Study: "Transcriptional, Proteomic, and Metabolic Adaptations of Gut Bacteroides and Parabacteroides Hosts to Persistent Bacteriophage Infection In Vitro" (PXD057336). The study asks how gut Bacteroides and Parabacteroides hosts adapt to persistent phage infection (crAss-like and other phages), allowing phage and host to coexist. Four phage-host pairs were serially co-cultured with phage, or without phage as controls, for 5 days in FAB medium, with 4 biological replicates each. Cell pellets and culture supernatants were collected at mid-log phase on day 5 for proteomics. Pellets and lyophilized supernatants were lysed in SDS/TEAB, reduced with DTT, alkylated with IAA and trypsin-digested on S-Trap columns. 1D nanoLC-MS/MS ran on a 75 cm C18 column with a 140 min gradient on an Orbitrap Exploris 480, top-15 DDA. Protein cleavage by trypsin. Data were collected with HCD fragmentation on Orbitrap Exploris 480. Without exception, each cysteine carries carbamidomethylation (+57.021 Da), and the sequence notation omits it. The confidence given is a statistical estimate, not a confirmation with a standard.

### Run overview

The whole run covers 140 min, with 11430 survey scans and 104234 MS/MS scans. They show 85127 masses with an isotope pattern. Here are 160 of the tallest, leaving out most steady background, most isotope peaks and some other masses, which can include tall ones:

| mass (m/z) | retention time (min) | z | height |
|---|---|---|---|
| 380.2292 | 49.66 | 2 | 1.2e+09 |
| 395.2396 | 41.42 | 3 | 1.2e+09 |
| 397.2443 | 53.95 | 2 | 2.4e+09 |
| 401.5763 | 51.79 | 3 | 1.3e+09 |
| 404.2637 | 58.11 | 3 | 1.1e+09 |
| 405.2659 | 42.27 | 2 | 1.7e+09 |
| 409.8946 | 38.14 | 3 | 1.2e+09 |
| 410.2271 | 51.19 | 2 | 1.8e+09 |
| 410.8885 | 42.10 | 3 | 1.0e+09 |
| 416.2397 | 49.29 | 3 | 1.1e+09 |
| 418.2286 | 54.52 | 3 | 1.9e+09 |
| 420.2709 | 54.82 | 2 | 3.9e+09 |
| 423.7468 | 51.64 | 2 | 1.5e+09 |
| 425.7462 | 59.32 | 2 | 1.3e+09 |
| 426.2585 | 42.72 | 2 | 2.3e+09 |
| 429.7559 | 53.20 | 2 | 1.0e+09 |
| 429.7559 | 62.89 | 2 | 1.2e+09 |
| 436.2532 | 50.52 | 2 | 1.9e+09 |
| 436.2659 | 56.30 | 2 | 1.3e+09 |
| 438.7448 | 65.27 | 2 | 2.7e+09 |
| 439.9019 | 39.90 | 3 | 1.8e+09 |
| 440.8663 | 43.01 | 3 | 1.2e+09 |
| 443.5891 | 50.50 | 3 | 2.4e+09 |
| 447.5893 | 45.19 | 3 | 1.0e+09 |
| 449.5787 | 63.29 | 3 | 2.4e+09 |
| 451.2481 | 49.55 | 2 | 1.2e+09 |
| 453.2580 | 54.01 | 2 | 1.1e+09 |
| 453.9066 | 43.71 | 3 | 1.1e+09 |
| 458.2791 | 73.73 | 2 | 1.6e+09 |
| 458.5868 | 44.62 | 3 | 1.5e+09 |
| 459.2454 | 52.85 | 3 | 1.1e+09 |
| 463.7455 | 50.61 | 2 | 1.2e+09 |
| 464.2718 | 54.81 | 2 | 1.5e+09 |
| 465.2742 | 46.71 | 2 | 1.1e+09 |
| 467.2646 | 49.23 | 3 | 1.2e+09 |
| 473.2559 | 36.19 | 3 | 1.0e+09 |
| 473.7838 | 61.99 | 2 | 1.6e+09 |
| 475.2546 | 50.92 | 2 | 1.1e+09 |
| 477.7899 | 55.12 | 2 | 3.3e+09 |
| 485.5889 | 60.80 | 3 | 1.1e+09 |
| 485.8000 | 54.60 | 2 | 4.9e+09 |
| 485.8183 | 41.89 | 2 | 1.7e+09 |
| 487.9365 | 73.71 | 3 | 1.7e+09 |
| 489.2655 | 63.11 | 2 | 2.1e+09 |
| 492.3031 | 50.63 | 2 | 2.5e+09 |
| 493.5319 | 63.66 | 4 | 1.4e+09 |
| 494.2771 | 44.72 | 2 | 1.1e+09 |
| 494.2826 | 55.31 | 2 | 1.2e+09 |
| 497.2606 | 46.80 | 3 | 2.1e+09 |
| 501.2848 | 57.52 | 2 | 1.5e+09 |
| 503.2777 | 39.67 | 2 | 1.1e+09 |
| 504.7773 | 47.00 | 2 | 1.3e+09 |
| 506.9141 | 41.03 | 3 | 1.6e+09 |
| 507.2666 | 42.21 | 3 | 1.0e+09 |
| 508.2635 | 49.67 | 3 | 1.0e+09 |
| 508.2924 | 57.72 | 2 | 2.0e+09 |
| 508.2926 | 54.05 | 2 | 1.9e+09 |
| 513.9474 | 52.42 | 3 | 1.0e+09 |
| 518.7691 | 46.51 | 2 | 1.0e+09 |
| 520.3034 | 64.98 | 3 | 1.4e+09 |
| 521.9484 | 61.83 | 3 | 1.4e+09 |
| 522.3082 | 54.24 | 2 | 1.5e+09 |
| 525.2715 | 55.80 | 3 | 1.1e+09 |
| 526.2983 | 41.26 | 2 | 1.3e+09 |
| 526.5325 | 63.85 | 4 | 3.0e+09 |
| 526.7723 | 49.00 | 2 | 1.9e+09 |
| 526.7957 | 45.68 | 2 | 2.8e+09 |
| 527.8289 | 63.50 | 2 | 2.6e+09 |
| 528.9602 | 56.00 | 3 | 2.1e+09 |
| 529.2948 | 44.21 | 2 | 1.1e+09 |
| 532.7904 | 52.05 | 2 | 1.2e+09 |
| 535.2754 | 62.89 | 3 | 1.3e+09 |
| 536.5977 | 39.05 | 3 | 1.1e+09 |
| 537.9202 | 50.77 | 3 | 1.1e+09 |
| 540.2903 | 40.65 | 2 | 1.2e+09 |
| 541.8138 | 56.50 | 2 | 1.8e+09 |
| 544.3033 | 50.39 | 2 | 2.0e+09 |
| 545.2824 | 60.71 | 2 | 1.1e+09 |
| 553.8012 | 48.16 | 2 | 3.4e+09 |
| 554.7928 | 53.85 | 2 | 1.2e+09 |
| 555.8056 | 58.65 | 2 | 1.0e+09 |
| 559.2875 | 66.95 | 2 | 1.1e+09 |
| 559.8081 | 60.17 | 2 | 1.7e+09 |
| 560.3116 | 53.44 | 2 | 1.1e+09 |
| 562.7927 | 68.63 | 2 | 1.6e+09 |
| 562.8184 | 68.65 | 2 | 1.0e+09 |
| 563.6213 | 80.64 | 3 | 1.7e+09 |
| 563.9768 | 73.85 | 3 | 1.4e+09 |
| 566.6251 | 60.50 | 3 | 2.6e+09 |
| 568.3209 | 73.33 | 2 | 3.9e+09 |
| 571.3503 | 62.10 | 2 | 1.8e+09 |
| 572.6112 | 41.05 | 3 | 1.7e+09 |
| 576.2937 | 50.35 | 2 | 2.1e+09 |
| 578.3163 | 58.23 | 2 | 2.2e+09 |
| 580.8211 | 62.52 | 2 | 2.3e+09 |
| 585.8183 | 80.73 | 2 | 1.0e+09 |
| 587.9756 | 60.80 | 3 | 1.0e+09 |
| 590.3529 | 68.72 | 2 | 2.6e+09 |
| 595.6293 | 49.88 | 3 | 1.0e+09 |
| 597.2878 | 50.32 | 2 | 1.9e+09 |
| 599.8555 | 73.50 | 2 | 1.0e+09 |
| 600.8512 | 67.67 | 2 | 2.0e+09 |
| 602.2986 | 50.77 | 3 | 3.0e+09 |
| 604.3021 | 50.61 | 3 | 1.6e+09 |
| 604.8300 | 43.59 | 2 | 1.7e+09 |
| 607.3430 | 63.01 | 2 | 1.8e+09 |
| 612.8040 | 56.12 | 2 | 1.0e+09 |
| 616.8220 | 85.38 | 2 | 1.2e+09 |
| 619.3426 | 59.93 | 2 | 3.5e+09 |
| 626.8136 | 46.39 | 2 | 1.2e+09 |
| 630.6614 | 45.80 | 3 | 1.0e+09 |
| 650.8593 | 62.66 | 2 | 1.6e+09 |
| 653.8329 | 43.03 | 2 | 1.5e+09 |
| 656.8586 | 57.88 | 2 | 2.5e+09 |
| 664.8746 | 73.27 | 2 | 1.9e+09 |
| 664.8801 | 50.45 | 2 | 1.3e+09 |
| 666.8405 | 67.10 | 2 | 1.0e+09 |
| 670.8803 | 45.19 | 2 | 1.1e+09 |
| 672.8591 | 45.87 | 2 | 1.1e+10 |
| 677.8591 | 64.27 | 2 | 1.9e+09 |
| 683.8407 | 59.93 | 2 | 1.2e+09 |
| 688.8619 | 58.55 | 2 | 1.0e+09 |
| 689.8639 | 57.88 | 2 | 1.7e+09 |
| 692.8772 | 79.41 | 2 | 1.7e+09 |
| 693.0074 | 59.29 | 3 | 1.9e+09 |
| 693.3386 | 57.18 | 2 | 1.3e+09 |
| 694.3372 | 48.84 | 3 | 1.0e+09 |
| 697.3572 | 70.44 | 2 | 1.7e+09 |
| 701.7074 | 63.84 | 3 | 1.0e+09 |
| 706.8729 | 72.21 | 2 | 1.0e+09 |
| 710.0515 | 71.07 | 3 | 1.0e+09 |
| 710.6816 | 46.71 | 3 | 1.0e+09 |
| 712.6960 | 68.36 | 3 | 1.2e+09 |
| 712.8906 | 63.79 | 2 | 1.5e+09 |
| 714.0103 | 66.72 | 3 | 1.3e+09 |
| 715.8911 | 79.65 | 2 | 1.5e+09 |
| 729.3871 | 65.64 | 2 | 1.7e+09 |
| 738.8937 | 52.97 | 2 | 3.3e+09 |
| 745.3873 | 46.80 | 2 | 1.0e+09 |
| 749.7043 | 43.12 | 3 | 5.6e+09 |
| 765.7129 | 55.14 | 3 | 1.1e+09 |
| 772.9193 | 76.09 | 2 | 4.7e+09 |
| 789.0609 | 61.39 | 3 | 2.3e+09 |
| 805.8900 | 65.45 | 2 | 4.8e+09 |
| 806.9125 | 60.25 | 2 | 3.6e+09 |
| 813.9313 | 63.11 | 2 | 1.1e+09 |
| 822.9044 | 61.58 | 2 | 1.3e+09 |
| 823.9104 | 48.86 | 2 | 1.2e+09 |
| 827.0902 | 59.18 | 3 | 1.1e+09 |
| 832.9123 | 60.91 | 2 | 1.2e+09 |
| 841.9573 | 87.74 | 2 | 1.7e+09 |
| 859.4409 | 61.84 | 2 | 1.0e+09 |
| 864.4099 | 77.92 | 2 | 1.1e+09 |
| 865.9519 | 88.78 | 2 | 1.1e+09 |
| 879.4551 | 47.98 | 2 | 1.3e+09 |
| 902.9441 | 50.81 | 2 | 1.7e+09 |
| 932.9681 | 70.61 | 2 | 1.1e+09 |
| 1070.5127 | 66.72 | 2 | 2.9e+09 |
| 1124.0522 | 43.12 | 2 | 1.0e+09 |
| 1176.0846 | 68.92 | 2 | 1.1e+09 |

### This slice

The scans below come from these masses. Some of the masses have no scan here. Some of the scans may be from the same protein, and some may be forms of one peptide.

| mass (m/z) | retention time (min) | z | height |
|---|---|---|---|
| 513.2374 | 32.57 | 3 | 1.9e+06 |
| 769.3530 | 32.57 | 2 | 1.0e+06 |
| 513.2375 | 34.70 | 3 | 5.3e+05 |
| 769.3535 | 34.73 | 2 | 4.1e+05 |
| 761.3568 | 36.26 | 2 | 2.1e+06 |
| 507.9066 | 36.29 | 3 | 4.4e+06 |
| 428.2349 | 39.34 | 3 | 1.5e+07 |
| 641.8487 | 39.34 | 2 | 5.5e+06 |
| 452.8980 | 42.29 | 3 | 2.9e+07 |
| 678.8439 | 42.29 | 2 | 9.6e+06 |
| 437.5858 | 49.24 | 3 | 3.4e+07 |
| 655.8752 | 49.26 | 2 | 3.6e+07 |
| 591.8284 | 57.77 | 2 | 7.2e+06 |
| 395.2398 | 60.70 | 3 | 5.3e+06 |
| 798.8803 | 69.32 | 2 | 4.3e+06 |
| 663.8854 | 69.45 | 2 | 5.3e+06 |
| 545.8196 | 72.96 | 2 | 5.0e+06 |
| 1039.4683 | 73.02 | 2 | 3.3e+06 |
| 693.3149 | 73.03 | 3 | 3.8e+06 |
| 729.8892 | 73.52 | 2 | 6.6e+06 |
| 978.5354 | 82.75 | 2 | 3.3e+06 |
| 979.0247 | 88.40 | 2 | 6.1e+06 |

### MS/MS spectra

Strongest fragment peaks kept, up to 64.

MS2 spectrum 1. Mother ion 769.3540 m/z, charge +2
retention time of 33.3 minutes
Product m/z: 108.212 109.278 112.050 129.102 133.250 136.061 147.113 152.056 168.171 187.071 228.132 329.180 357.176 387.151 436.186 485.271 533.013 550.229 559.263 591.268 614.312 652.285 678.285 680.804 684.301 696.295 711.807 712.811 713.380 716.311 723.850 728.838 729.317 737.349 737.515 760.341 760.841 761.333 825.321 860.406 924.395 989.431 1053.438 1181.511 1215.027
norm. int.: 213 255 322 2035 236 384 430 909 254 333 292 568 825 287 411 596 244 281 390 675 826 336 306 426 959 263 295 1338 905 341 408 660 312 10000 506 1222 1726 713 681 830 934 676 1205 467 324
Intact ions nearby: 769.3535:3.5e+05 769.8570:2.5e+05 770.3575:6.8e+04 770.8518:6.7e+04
Explained peaks: y1 (147.113); y3 (436.186); y4 (550.229); y5 (678.285); y6 (825.321); y7 (924.395); y8 (1053.438); y9 (1181.511); y9 2+ (591.268); y11 2+ (684.301); y12 2+ (712.811); b3 (228.132); b4 (357.176); b5 (485.271); b6 (614.312); b7 (713.380); b8 (860.406); b12 2+ (696.295); y1-H2O (129.102); y8-CH4SO (989.431); a4 (329.180); precursor-CH4SO 2+ (737.349); precursor-H2O 2+ (760.341); precursor-NH3 2+ (760.841); internal GE (187.071)
Assignment: LGGEKEVM[Oxidation]QNCEK
ID confidence: near certain
From: dTDP-4-dehydrorhamnose reductase (rfbD, A0A412Y610, Bacteroides intestinalis)

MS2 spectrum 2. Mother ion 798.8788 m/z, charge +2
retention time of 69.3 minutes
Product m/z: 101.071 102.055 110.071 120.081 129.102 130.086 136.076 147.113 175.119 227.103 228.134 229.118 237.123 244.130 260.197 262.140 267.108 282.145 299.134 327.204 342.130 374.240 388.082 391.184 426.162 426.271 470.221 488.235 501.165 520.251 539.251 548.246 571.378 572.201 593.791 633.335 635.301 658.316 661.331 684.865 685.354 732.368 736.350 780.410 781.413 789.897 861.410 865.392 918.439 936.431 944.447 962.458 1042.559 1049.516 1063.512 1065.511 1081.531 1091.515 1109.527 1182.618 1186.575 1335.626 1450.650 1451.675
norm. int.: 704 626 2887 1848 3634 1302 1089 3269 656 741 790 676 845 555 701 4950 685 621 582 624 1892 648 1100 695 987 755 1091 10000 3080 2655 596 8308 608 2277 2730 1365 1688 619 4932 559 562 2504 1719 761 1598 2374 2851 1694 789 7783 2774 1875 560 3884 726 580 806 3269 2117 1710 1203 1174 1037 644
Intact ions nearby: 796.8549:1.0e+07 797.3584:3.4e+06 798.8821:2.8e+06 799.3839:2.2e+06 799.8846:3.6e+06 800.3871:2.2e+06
Explained peaks: y1 (147.113); y2 (262.140); y3 (391.184); y4 (488.235); y5 (635.301); y6 (736.350); y7 (865.392); y8 (936.431); y9 (1049.516); y10 (1186.575); y10 2+ (593.791); y11 2+ (658.316); b3 (282.145); b5 (548.246); b6 (661.331); b7 (732.368); b8 (861.410); b9 (962.458); b10 (1109.527); b12 (1335.626); b13 (1450.650); y1-H2O (129.102); y1-NH3 (130.086); y2-H2O (244.130); y4-H2O (470.221); b9-H2O (944.447); b10-H2O (1091.515); a5 (520.251); a6 (633.335); a10 (1081.531); internal PE (227.103); internal VE (229.118); internal EH (267.108); internal PED (342.130); Imm-Q (101.071); Imm-E (102.055); Imm-H (110.071); Imm-F (120.081)
Assignment: [Gln->pyro-Glu]-QAVEHIAETFPEDK
ID confidence: near certain
From: Uracil phosphoribosyltransferase (DWX27_16425, A0A415AEZ2, Bacteroides intestinalis)

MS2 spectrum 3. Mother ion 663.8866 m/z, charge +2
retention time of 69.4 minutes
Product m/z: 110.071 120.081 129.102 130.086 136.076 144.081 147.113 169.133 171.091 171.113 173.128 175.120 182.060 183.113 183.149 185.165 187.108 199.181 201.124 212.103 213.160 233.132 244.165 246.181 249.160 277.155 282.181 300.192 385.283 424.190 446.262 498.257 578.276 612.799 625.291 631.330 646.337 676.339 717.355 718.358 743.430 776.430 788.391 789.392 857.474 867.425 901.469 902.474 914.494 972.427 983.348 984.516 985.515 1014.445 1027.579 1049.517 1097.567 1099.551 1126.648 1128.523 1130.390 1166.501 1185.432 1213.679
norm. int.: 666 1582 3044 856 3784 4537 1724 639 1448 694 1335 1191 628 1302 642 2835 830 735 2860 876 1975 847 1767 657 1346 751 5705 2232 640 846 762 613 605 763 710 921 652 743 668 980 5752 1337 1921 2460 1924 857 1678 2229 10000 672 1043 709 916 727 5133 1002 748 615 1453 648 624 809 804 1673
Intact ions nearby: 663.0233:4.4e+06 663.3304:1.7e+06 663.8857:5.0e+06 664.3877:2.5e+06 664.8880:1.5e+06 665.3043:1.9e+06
Explained peaks: y1 (147.113); y2 (246.181); y4 (446.262); y7 (743.430); y8 (857.474); y9 (914.494); y10 (1027.579); y11 (1126.648); y12 (1213.679); b2 (201.124); b3 (300.192); y1-H2O (129.102); y1-NH3 (130.086); b2-H2O (183.113); b3-H2O (282.181); a2 (173.128); internal IG (171.113); internal VI-CO (185.165); internal SV (187.108); internal NP (212.103); internal VI (213.160); internal PSLAE (498.257)
Assignment: ISVIGNPSLAEVK
ID confidence: near certain
From: Gliding motility protein SprA N-terminal domain-containing protein (HMPREF2531_00379, A0A139LUA6, Bacteroides intestinalis)
Looks chimeric with: LYM[Oxidation]IADNDVVR [z=2] - y1 (175.120); b2 (277.155); b3 (424.190); y6 (717.355); y7 (788.391); y8 (901.469)

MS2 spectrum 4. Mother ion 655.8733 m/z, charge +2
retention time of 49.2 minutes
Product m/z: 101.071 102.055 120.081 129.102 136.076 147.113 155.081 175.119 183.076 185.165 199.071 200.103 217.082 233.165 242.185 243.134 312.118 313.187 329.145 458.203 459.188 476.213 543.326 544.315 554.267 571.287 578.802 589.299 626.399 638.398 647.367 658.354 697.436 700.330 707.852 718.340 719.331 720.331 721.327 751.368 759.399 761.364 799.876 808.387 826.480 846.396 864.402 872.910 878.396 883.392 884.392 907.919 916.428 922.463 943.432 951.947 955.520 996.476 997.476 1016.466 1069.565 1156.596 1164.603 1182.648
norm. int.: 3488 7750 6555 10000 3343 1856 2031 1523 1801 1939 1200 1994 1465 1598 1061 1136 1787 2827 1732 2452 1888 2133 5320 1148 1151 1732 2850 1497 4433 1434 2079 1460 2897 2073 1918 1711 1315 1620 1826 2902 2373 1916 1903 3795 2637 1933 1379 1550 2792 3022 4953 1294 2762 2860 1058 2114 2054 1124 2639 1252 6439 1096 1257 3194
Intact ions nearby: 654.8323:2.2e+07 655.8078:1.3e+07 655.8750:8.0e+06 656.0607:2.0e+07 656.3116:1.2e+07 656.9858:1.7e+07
Explained peaks: y1 (175.119); y6 (626.399); y7 (697.436); y8 (826.480); y9 (955.520); y10 (1069.565); y11 (1182.648); b2 (242.185); precursor-NH3 2+ (647.367); Imm-E (102.055)
Assignment: KLNEEAPGILAR
ID confidence: near certain
From: dTDP-4-dehydrorhamnose reductase (rfbD, A0A412Y610, Bacteroides intestinalis)
Looks chimeric with: QAEFIEASENSSYNKYTDGPNKK [z=4] - y1 (147.113); b2 (200.103); b3 (329.145); b4 (476.213); y5 (543.326); b5 (589.299); y6 (658.354); b6 (718.340); y7 (759.399); y8 (922.463); y10 (1164.603)

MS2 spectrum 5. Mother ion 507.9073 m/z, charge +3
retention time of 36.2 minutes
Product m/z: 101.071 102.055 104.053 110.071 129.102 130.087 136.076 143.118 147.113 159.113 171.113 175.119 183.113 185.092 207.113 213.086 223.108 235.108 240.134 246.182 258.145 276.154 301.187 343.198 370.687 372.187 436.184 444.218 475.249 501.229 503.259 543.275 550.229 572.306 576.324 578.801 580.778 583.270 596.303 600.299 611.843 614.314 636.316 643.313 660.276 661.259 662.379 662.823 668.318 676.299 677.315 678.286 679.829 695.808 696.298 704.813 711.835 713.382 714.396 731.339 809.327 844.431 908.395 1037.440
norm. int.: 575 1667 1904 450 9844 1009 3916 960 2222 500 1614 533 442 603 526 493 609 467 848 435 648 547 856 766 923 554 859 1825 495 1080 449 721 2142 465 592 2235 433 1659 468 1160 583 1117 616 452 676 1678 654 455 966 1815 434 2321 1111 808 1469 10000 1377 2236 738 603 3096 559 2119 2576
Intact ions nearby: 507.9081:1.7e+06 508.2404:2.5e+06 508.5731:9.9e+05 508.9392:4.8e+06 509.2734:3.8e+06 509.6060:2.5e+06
Relative to scan 1, the neutral mass is about 15.99 Da lighter. The peaks in common include that scan's b6, b7, y1, y3, y4 and y5. Shifted by that mass, divided by the ion's charge: that scan's y6 to 809.327, y7 to 908.395, y8 to 1037.440, y9 2+ to 583.270, y11 2+ to 676.299.
Explained peaks: y1 (147.113); y2 (276.154); y3 (436.184); y4 (550.229); y5 (678.286); y6 (809.327); y7 (908.395); y8 (1037.440); y9 2+ (583.270); y11 2+ (676.299); y12 2+ (704.813); b2 (171.113); b6 (614.314); b7 (713.382); y1-H2O (129.102); y1-NH3 (130.087); y2-H2O (258.145); y5-H2O (660.276); y5-NH3 (661.259); y12-H2O 2+ (695.808); y12-NH3 2+ (696.298); b6-H2O (596.303); a2 (143.118); internal GGEK (372.187); Imm-Q (101.071); Imm-E (102.055); Imm-M (104.053)
Assignment: LGGEKEVMQNCEK
ID confidence: near certain
From: dTDP-4-dehydrorhamnose reductase (rfbD, A0A412Y610, Bacteroides intestinalis)

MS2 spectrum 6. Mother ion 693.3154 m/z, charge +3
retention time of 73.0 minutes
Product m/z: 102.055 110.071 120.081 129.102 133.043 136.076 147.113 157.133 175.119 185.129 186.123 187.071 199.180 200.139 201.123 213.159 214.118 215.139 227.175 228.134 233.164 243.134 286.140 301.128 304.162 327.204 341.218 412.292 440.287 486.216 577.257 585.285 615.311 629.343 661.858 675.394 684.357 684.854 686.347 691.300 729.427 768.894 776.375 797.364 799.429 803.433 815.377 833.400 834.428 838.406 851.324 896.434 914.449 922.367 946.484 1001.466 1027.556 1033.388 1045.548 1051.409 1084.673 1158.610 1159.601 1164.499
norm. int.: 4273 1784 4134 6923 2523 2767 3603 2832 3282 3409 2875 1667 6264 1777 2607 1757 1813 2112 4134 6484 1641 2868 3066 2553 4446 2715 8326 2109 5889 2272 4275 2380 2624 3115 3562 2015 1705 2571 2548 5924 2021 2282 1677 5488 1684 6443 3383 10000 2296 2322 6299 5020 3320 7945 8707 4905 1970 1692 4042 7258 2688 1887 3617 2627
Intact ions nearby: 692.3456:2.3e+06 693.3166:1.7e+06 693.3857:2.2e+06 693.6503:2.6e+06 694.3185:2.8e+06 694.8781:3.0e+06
Explained peaks: y1 (175.119); y2 (304.162); y5 (577.257); y6 (691.300); y7 (851.324); y8 (922.367); y9 (1051.409); y10 (1164.499); b3 (286.140); b5 (486.216); b6 (585.285); b8 (815.377); b9 (914.449); b8-H2O (797.364); b9-H2O (896.434); a2 (129.102); Imm-E (102.055); Imm-C(cam) (133.043)
Assignment: VGEEAVETVIEACNGTDER
ID confidence: near certain
From: Histidine biosynthesis bifunctional protein HisIE (hisI, A0AB37MFY2, Bacteroides intestinalis)
Looks chimeric with: ILNVLGSDNKLAE [z=2] - b2 (227.175); b3 (341.218); b4 (440.287); y7 (776.375); y8 (833.400); y9 (946.484); y10 (1045.548); y11 (1159.601)

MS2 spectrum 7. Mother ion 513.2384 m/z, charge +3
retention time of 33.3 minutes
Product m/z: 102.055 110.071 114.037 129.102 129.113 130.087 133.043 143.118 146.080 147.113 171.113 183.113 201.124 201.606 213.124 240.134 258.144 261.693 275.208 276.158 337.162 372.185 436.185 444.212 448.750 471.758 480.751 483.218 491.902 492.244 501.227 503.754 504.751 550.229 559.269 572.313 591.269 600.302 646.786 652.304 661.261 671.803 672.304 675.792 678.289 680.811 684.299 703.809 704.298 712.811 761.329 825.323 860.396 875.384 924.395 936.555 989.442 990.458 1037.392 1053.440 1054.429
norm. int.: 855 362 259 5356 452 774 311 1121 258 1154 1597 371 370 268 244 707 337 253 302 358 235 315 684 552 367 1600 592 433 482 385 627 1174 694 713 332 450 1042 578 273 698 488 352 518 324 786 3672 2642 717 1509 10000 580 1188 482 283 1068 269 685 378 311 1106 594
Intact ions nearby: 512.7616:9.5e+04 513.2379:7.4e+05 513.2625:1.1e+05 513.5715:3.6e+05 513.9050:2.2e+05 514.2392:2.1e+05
The same neutral mass as scan 1, at another charge and at about the same time. Shared peaks include that scan's y4, y5, y6, y7, y8, y9 2+, y11 2+ and y12 2+.
Explained peaks: y1 (147.113); y2 (276.158); y3 (436.185); y4 (550.229); y5 (678.289); y6 (825.323); y7 (924.395); y8 (1053.440); y9 2+ (591.269); y11 2+ (684.299); y12 2+ (712.811); b2 (171.113); y1-H2O (129.102); y1-NH3 (130.087); y2-H2O (258.144); y5-NH3 (661.261); y6-CH4SO (761.329); y7-CH4SO (860.396); y8-CH4SO (989.442); y9-CH4SO 2+ (559.269); y10-H2O 2+ (646.786); y11-CH4SO 2+ (652.304); y11-NH3 2+ (675.792); y12-CH4SO 2+ (680.811); y12-H2O 2+ (703.809); y12-NH3 2+ (704.298); a2 (143.118); precursor-CH4SO 3+ (491.902); internal GGEK (372.185); internal GEKE (444.212); Imm-E (102.055); Imm-C(cam) (133.043)
Assignment: LGGEKEVM[Oxidation]QNCEK
ID confidence: near certain
From: dTDP-4-dehydrorhamnose reductase (rfbD, A0A412Y610, Bacteroides intestinalis)

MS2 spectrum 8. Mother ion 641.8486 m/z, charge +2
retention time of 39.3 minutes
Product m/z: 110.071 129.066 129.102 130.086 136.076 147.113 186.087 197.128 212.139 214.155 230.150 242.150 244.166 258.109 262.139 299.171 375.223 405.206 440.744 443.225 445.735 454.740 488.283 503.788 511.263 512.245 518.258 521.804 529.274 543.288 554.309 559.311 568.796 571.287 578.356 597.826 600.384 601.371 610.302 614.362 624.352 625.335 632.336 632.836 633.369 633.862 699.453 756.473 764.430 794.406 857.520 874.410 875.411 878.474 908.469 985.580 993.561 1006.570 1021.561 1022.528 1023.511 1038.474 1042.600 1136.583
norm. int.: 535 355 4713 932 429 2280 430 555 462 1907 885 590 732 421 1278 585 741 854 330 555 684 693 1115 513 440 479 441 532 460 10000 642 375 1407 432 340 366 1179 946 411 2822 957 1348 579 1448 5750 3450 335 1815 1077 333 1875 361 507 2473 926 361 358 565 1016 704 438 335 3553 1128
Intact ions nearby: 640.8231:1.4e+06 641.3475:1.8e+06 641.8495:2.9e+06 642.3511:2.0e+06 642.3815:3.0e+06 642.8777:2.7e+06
Explained peaks: y1 (147.113); y2 (262.139); y3 (375.223); b5 (559.311); b7 2+ (405.206); b8 (908.469); b8 2+ (454.740); b9 (1021.561); b10 (1136.583); b10 2+ (568.796); y1-H2O (129.102); y1-NH3 (130.086); b8-H2O 2+ (445.735); a9 (993.561); Imm-H (110.071); Imm-Y (136.076)
Assignment: APRPHYSVLDK
ID confidence: near certain
From: dTDP-4-dehydrorhamnose reductase (rfbD, A0A412Y610, Bacteroides intestinalis)
Looks chimeric with: QIGQTGVTVRPK [z=2] - b2 (242.150); y2 (244.166); b3 (299.171); y5 (600.384); y6 (699.453); y7 (756.473); y8 (857.520); y9 (985.580); y10 (1042.600)

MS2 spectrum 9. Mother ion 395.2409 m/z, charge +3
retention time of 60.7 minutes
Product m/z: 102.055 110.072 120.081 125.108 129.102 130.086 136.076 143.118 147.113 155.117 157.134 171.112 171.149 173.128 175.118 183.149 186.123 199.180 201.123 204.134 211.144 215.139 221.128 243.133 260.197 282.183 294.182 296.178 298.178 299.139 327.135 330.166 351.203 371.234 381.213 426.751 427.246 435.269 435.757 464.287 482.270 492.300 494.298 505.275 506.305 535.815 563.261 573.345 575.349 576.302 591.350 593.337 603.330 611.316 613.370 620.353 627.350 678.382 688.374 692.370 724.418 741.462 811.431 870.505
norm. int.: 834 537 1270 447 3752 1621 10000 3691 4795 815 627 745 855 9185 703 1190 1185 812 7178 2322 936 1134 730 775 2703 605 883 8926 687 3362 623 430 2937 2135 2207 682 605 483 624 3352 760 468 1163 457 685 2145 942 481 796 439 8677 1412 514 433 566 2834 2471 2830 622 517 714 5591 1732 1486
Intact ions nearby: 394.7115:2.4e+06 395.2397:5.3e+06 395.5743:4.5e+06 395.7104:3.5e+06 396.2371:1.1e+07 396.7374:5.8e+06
Explained peaks: y1 (147.113); y2 (260.197); y6 (741.462); y6 2+ (371.234); y7 (870.505); y7 2+ (435.757); y8 2+ (492.300); y9 2+ (535.815); b2 (201.123); y1-H2O (129.102); y1-NH3 (130.086); y7-H2O 2+ (426.751); y7-NH3 2+ (427.246); a2 (173.128); internal SLE (330.166); internal PIRD (482.270); Imm-E (102.055)
Assignment: ISLEPIRDLK
ID confidence: near certain
From: Gliding motility protein SprA N-terminal domain-containing protein (HMPREF2531_00379, A0A139LUA6, Bacteroides intestinalis)

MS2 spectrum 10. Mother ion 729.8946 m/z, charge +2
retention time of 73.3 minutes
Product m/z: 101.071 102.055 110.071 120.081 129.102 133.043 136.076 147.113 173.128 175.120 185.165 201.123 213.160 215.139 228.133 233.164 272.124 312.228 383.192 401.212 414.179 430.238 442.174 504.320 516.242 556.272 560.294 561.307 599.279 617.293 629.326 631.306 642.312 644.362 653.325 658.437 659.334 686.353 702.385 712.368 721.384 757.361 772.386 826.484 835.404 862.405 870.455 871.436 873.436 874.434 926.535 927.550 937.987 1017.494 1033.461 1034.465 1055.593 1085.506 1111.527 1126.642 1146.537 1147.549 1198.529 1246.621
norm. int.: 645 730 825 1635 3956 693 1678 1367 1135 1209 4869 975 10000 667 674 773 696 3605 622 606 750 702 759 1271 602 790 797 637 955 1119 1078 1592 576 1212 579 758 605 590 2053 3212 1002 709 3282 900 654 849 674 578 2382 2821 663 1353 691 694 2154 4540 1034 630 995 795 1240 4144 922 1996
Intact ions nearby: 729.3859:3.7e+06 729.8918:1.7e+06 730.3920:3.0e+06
Explained peaks: y1 (147.113); y8 (772.386); y9 (873.436); y10 (1033.461); y11 (1146.537); b2 (213.160); b3 (312.228); y1-H2O (129.102); y2-NH3 (201.123); a2 (185.165); internal AEA (272.124); Imm-E (102.055); Imm-C(cam) (133.043); y9 isotope (874.434); y10 isotope (1034.465); y11 isotope (1147.549)
Assignment: VLVLCTPDAEAAAK at M+1
ID confidence: very likely
From: Large ribosomal subunit protein uL1 (rplA, A0AAQ0RRW4, Bacteroides intestinalis)

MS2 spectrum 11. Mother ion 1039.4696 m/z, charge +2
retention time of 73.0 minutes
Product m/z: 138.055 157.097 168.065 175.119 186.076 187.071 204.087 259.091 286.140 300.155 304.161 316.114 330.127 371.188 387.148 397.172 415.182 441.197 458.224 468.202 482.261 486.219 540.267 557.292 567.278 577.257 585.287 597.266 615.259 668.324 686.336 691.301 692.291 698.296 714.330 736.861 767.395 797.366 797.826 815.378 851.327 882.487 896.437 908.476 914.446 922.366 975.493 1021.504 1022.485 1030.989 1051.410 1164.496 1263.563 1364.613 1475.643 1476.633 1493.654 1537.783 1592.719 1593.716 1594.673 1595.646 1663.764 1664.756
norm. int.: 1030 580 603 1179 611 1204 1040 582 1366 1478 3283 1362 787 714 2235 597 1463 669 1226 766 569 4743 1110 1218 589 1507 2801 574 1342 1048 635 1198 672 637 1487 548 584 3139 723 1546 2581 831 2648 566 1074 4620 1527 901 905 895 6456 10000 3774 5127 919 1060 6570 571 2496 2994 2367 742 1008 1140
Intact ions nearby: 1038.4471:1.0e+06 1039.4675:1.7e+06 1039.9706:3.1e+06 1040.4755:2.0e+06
The same neutral mass as scan 6, at another charge and at about the same time. Shared peaks include scan 6's y1, y2, y5, y6, y7, y8, y9 and y10.
Explained peaks: y1 (175.119); y2 (304.161); y5 (577.257); y6 (691.301); y7 (851.327); y8 (922.366); y9 (1051.410); y10 (1164.496); y11 (1263.563); y12 (1364.613); y13 (1493.654); y14 (1592.719); y15 (1663.764); b2 (157.097); b3 (286.140); b4 (415.182); b5 (486.219); b6 (585.287); b7 (714.330); b8 (815.378); b9 (914.446); y13-H2O (1475.643); y13-NH3 (1476.633); b4-H2O (397.172); b6-H2O (567.278); b8-H2O (797.366); b9-H2O (896.437); a5 (458.224); a6 (557.292); a7 (686.336); internal GE (187.071); internal EE (259.091); internal EAV (300.155); internal GEE (316.114); internal EEA (330.127); internal GEEA (387.148); y14 isotope (1593.716); y15 isotope (1664.756)
Assignment: VGEEAVETVIEACNGTDER
ID confidence: near certain
From: Histidine biosynthesis bifunctional protein HisIE (hisI, A0AB37MFY2, Bacteroides intestinalis)

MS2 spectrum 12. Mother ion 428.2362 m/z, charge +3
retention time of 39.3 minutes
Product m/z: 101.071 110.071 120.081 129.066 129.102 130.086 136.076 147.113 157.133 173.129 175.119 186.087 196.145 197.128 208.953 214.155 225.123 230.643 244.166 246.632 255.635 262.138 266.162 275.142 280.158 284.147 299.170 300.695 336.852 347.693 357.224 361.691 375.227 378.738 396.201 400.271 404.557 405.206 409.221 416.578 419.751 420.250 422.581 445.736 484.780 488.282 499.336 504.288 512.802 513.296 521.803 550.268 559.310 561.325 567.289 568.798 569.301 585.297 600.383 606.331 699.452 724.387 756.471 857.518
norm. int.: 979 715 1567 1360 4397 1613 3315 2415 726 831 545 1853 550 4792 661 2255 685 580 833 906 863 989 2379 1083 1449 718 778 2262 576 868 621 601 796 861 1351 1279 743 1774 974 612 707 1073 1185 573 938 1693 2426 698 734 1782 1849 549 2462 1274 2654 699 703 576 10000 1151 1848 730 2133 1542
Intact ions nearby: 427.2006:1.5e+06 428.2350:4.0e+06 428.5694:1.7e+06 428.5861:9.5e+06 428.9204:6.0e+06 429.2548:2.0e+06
The same neutral mass as scan 8, in a different charge state and at about the same time. Recurring here: scan 8's b5, b7 2+, b10 2+, y1, y2 and y3.
Explained peaks: y1 (147.113); y2 (262.138); y3 (375.227); y5 (561.325); y6 (724.387); y10 2+ (606.331); y10 3+ (404.557); b5 (559.310); b5 2+ (280.158); b6 2+ (361.691); b7 2+ (405.206); b10 2+ (568.798); y1-H2O (129.102); y1-NH3 (130.086); b7-H2O 2+ (396.201); b8-H2O 2+ (445.736); Imm-H (110.071); Imm-Y (136.076); b10 2+ isotope (569.301)
Assignment: APRPHYSVLDK
ID confidence: near certain
From: dTDP-4-dehydrorhamnose reductase (rfbD, A0A412Y610, Bacteroides intestinalis)
Looks chimeric with: QIGQTGVTVRPK [z=3] - y2 (244.166); b3 (299.170); y4 (499.336); b6 (585.297); y5 (600.383); y6 (699.452); y7 (756.471); y8 (857.518)

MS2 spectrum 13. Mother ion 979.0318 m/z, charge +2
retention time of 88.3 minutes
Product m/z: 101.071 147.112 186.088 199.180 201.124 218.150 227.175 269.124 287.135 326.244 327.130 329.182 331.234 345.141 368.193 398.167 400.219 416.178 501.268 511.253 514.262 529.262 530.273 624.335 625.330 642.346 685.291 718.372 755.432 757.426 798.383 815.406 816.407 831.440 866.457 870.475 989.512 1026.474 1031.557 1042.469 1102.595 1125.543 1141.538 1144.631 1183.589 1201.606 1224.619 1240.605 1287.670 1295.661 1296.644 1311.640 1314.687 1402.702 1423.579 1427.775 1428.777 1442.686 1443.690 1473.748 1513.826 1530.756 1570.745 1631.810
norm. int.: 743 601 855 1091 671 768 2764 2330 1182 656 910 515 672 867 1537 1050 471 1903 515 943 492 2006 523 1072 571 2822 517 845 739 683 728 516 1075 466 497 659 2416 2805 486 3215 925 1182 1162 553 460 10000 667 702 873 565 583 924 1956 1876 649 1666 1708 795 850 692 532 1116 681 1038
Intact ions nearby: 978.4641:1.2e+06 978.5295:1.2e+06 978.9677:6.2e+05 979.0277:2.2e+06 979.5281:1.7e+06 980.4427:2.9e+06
Explained peaks: y1 (147.112); y2 (218.150); y3 (331.234); y9 (989.512); y10 (1102.595); y12 (1287.670); y13 (1402.702); y14 (1473.748); y15 (1530.756); y16 (1631.810); y16 2+ (816.407); b2 (227.175); b3 (326.244); y2-NH3 (201.124); a2 (199.180); internal VTGA (329.182); internal TGAN[Deamidated] (345.141); Imm-Q (101.071)
Assignment: ILVTGAN[Deamidated]GQLGNEMQVLAK
ID confidence: near certain
From: dTDP-4-dehydrorhamnose reductase (rfbD, A0A412Y610, Bacteroides intestinalis)

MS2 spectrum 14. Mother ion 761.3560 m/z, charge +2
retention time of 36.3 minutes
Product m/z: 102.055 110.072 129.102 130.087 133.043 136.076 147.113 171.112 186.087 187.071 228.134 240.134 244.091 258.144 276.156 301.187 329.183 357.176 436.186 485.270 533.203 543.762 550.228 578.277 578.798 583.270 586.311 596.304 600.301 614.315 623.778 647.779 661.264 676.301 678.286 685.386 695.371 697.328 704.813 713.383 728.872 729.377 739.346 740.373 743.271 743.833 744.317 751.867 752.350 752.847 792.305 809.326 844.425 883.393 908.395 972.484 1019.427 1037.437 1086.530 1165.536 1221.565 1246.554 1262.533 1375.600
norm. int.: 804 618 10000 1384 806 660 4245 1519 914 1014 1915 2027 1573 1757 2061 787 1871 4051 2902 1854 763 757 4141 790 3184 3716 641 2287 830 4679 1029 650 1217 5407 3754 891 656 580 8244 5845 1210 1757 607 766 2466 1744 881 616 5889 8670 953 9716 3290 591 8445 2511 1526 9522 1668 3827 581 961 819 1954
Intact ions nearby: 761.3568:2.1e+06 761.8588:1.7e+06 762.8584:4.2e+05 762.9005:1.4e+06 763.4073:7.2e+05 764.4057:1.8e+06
The same neutral mass as scan 5, in a different charge state and at about the same time. Recurring here: that scan's y4, y5, y6, y7, y8, y9 2+, y11 2+ and y12 2+.
Explained peaks: y1 (147.113); y2 (276.156); y3 (436.186); y4 (550.228); y5 (678.286); y6 (809.326); y7 (908.395); y8 (1037.437); y9 (1165.536); y9 2+ (583.270); y11 2+ (676.301); y12 2+ (704.813); b2 (171.112); b3 (228.134); b4 (357.176); b5 (485.270); b6 (614.315); b7 (713.383); b8 (844.425); b9 (972.484); b10 (1086.530); b10 2+ (543.762); b11 (1246.554); b11 2+ (623.778); b12 (1375.600); y1-H2O (129.102); y1-NH3 (130.087); y2-H2O (258.144); y4-NH3 (533.203); y5-NH3 (661.264); y6-NH3 (792.305); y8-H2O (1019.427); b6-H2O (596.304); b7-H2O (695.371); a4 (329.183); a7 (685.386); precursor-H2O 2+ (752.350); precursor-NH3 2+ (752.847); internal GE (187.071); internal GGE (244.091); Imm-E (102.055); Imm-C(cam) (133.043)
Assignment: LGGEKEVMQNCEK
ID confidence: near certain
From: dTDP-4-dehydrorhamnose reductase (rfbD, A0A412Y610, Bacteroides intestinalis)

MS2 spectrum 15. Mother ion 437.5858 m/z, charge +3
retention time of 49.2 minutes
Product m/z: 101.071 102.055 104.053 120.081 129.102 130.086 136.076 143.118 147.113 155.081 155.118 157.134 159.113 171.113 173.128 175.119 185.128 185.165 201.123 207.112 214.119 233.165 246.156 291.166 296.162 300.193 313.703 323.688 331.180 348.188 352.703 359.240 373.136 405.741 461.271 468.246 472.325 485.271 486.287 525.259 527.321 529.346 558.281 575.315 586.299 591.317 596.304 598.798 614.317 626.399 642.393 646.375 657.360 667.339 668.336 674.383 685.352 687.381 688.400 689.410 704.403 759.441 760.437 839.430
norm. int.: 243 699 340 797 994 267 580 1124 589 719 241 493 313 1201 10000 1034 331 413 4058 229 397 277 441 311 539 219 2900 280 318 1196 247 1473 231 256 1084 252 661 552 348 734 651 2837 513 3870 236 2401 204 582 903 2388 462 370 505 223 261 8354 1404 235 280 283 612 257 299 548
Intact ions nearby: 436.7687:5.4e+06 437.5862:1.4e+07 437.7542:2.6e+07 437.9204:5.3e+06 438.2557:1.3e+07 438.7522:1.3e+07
Explained peaks: y1 (175.119); y2 (246.156); y3 (359.240); y4 (472.325); y5 (529.346); y6 (626.399); y6 2+ (313.703); b4 (485.271); b5 (614.317); b6 (685.352); b8 (839.430); b4-NH3 (468.246); b5-H2O (596.304); b6-H2O (667.339); a6 (657.360); internal NEE (373.136); Imm-E (102.055)
Assignment: KLNEEAPGILAR
ID confidence: near certain
From: dTDP-4-dehydrorhamnose reductase (rfbD, A0A412Y610, Bacteroides intestinalis)

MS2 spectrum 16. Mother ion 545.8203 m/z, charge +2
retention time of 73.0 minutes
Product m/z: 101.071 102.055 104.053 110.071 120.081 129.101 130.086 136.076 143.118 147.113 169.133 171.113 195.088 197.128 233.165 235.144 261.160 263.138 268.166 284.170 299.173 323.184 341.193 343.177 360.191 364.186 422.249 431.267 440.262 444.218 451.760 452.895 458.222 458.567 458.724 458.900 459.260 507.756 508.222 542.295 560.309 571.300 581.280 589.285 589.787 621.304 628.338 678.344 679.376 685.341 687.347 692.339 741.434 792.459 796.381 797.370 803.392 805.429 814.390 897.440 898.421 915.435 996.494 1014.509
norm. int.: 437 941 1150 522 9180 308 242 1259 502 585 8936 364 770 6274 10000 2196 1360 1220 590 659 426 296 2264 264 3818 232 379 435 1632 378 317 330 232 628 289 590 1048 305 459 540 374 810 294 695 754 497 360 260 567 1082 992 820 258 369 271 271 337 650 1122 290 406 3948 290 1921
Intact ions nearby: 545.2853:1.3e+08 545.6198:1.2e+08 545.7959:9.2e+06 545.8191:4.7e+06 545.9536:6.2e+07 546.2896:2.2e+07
Explained peaks: y1 (147.113); y6 (679.376); y7 (792.459); b2 (171.113); b3 (299.173); y1-H2O (129.101); y1-NH3 (130.086); y8-H2O 2+ (451.760); a2 (143.118); Imm-Q (101.071); Imm-F (120.081)
Assignment: GLQIASVFQK
ID confidence: toss-up
From: DUF4252 domain-containing protein (BILFYP9_01213, A0A6N2SPP3, Bacteroides intestinalis), if the peptide is right
Looks chimeric with: FIPVYVTENMVGHK [z=3] - b2 (261.160); y2 (284.170); y3 (341.193); y4 (440.262); y5 (571.300); y6 (685.341); y7 (814.390); y8 (915.435); y9 (1014.509)

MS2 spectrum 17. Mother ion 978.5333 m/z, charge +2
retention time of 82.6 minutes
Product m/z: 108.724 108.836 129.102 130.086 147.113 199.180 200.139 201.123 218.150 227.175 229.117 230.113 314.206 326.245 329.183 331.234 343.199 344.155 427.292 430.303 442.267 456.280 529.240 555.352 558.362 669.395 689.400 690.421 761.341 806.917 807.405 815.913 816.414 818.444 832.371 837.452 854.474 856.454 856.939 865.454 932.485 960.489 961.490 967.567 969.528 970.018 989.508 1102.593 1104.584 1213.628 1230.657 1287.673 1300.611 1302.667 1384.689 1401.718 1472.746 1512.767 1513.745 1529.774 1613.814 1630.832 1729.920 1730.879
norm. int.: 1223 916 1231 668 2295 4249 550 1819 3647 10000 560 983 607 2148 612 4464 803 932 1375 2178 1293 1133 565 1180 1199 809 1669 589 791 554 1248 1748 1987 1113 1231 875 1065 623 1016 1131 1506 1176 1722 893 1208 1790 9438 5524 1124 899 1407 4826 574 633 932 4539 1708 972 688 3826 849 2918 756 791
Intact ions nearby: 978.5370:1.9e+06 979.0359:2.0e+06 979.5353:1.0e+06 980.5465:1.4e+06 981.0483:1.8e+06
Relative to scan 13, the neutral mass is about 1.00 Da lighter. Recurring here: scan 13's b2, b3, y1, y2, y3, y9, y10 and y12. Moved by the same mass, divided by the ion's charge: that scan's y13 to 1401.718, y14 to 1472.746, y15 to 1529.774, y16 to 1630.832, y16 2+ to 815.913.
Explained peaks: y1 (147.113); y2 (218.150); y3 (331.234); y4 (430.303); y5 (558.362); y6 (689.400); y7 (818.444); y8 (932.485); y9 (989.508); y10 (1102.593); y11 (1230.657); y12 (1287.673); y13 (1401.718); y14 (1472.746); y15 (1529.774); y16 (1630.832); y16 2+ (815.913); y17 2+ (865.454); b2 (227.175); b3 (326.245); b4 (427.292); b6 (555.352); b7 (669.395); b9 (854.474); b10 (967.567); y1-H2O (129.102); y1-NH3 (130.086); y2-H2O (200.139); y2-NH3 (201.123); y3-NH3 (314.206); y11-NH3 (1213.628); y13-NH3 (1384.689); y16-H2O 2+ (806.917); y16-NH3 2+ (807.405); y17-NH3 2+ (856.939); b9-NH3 (837.452); a2 (199.180); precursor-H2O 2+ (969.528); precursor-NH3 2+ (970.018); internal TGA (230.113); internal VTGA (329.183); internal TGAN (344.155); y16 2+ isotope (816.414)
Assignment: ILVTGANGQLGNEMQVLAK
ID confidence: near certain
From: dTDP-4-dehydrorhamnose reductase (rfbD, A0A412Y610, Bacteroides intestinalis)

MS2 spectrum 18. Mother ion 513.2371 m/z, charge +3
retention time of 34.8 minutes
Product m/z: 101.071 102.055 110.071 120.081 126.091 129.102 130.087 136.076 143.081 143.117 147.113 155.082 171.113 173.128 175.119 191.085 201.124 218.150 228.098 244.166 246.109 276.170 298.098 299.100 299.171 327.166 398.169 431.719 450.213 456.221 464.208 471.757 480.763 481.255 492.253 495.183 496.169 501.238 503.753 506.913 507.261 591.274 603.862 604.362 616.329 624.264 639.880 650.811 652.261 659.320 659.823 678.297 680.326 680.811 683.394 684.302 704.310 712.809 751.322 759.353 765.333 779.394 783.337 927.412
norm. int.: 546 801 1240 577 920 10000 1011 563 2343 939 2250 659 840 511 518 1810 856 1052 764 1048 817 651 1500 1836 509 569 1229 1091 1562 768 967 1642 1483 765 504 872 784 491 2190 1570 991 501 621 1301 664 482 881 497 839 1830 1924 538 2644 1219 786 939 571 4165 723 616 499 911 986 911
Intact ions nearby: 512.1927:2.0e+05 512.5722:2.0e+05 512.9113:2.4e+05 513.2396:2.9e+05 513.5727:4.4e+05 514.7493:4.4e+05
The same precursor as scan 7. The peaks in common include that scan's b2, y1, y5, y9 2+, y11 2+ and y12 2+.
Explained peaks: y1 (147.113); y5 (678.297); y9 2+ (591.274); y11 2+ (684.302); y12 2+ (712.809); b2 (171.113); y1-H2O (129.102); y1-NH3 (130.087); y12-CH4SO 2+ (680.811); y12-NH3 2+ (704.310); a2 (143.117); Imm-Q (101.071); Imm-E (102.055)
Assignment: LGGEKEVM[Oxidation]QNCEK
ID confidence: very likely
From: dTDP-4-dehydrorhamnose reductase (rfbD, A0A412Y610, Bacteroides intestinalis)

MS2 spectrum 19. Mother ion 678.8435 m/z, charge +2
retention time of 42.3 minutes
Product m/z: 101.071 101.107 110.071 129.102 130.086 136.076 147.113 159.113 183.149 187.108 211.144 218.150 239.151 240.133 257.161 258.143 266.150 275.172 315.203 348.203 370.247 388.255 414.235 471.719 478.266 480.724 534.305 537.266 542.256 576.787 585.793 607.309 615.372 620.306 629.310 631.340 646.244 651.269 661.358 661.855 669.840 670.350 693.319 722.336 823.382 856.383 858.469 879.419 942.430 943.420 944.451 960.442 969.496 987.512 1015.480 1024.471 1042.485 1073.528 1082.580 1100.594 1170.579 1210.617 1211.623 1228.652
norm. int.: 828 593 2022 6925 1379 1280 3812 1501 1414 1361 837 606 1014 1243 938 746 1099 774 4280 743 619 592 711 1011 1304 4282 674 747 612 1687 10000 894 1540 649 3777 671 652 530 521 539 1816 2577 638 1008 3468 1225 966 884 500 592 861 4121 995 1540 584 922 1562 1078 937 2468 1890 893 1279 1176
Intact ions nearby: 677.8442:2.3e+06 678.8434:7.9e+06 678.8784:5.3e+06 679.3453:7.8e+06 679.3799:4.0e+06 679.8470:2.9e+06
Explained peaks: y1 (147.113); y2 (218.150); y3 (315.203); y4 (478.266); y5 (607.309); y6 (722.336); y7 (823.382); y8 (960.442); y8 2+ (480.724); y9 (1073.528); y9 2+ (537.266); y10 (1170.579); y10 2+ (585.793); y11 2+ (629.310); b2 (187.108); b5 (534.305); b8 (879.419); b9 (1042.485); y1-H2O (129.102); y1-NH3 (130.086); y8-H2O (942.430); y8-NH3 (943.420); y8-H2O 2+ (471.719); y10-H2O 2+ (576.787); y11-H2O 2+ (620.306); b3-H2O (266.150); b9-H2O (1024.471); a2 (159.113); precursor-H2O 2+ (669.840); internal PL-CO (183.149); internal PL (211.144); internal PLH (348.203); internal PLHTDE (693.319); Imm-K (101.107); Imm-H (110.071); Imm-Y (136.076)
Assignment: VSPLHTDEYPAK
ID confidence: near certain
From: dTDP-4-dehydrorhamnose reductase (rfbD, A0A412Y610, Bacteroides intestinalis)
Looks chimeric with: KQIENLNELQK [z=2] - b2 (257.161); y2 (275.172); b3 (370.247); y3 (388.255); y5 (631.340); y7 (858.469); b8 (969.496); y8 (987.512); b9 (1082.580); y9 (1100.594); y10 (1228.652)

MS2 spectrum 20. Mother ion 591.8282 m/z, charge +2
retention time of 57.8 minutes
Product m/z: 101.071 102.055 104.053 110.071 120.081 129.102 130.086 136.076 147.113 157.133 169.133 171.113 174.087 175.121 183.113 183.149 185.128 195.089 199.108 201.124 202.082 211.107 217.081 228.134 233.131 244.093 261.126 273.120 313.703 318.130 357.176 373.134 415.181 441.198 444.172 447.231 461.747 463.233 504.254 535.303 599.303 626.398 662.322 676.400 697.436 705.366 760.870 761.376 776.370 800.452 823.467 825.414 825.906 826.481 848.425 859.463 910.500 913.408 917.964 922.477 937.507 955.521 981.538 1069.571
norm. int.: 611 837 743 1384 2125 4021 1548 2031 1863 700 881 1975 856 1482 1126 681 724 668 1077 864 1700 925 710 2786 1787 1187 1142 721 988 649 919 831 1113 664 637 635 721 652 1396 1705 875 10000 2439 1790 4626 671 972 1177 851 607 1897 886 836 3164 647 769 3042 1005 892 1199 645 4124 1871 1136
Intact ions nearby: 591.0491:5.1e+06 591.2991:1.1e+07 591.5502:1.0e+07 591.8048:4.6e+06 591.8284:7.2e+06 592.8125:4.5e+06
Compared with scan 4, the neutral mass is about 128.09 Da lighter. Shared peaks include scan 4's y1, y6, y7, y8, y9 and y10.
Explained peaks: y1 (175.121); y6 (626.398); y6 2+ (313.703); y7 (697.436); y8 (826.481); y9 (955.521); y10 (1069.571); b2 (228.134); b3 (357.176); b9 (937.507); b2-NH3 (211.107); internal NEE (373.134); internal NEEA (444.172); Imm-E (102.055)
Assignment: LNEEAPGILAR
ID confidence: near certain
From: dTDP-4-dehydrorhamnose reductase (rfbD, A0A412Y610, Bacteroides intestinalis)
Looks chimeric with: NSASFSSTLIR [z=2] - b2 (202.082); b3 (273.120); y6 (676.400); y7 (823.467); y8 (910.500); y9 (981.538)

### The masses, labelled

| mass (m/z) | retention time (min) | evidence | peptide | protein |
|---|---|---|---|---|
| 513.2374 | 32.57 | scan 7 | LGGEKEVM[Oxidation]QNCEK | rfbD |
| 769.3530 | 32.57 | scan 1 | LGGEKEVM[Oxidation]QNCEK | rfbD |
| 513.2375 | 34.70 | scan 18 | LGGEKEVM[Oxidation]QNCEK | rfbD |
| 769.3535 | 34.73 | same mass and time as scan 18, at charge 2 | LGGEKEVM[Oxidation]QNCEK | rfbD |
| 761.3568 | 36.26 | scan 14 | LGGEKEVMQNCEK | rfbD |
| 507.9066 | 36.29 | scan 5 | LGGEKEVMQNCEK | rfbD |
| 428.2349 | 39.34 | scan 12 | APRPHYSVLDK | rfbD |
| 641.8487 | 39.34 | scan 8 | APRPHYSVLDK | rfbD |
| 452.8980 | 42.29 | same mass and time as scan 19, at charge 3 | VSPLHTDEYPAK | rfbD |
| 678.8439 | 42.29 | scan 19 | VSPLHTDEYPAK | rfbD |
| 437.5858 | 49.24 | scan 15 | KLNEEAPGILAR | rfbD |
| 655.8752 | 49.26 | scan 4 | KLNEEAPGILAR | rfbD |
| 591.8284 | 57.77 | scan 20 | LNEEAPGILAR | rfbD |
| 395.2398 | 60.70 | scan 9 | ISLEPIRDLK | Gliding motility protein SprA N-terminal domain-containing protein (A0A139LUA6) |
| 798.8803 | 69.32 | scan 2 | [Gln->pyro-Glu]-QAVEHIAETFPEDK | Uracil phosphoribosyltransferase (A0A415AEZ2) |
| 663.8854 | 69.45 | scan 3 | ISVIGNPSLAEVK | Gliding motility protein SprA N-terminal domain-containing protein (A0A139LUA6) |
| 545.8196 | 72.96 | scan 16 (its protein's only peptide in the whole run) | GLQIASVFQK (only a guess) | DUF4252 domain-containing protein (A0A6N2SPP3), if the peptide is right (rests on one peptide) |
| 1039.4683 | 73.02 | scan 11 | VGEEAVETVIEACNGTDER | hisI |
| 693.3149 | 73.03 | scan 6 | VGEEAVETVIEACNGTDER | hisI |
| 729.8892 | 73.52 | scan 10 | VLVLCTPDAEAAAK at M+1 | rplA |
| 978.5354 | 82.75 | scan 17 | ILVTGANGQLGNEMQVLAK | rfbD |
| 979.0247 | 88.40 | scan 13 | ILVTGAN[Deamidated]GQLGNEMQVLAK | rfbD |

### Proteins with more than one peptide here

- Scans 1, 4, 5, 7, 8, 12, 13, 14, 15, 17, 18, 19 and 20: 6 peptides of dTDP-4-dehydrorhamnose reductase (rfbD, A0A412Y610, Bacteroides intestinalis). These scans cover residues 3-21, 77-88, 131-143 and 235-257 of its 285 residues.
- Scans 3 and 9: 2 peptides of Gliding motility protein SprA N-terminal domain-containing protein (HMPREF2531_00379, A0A139LUA6, Bacteroides intestinalis). These scans cover residues 1503-1515 and 2132-2141 of its 2508 residues.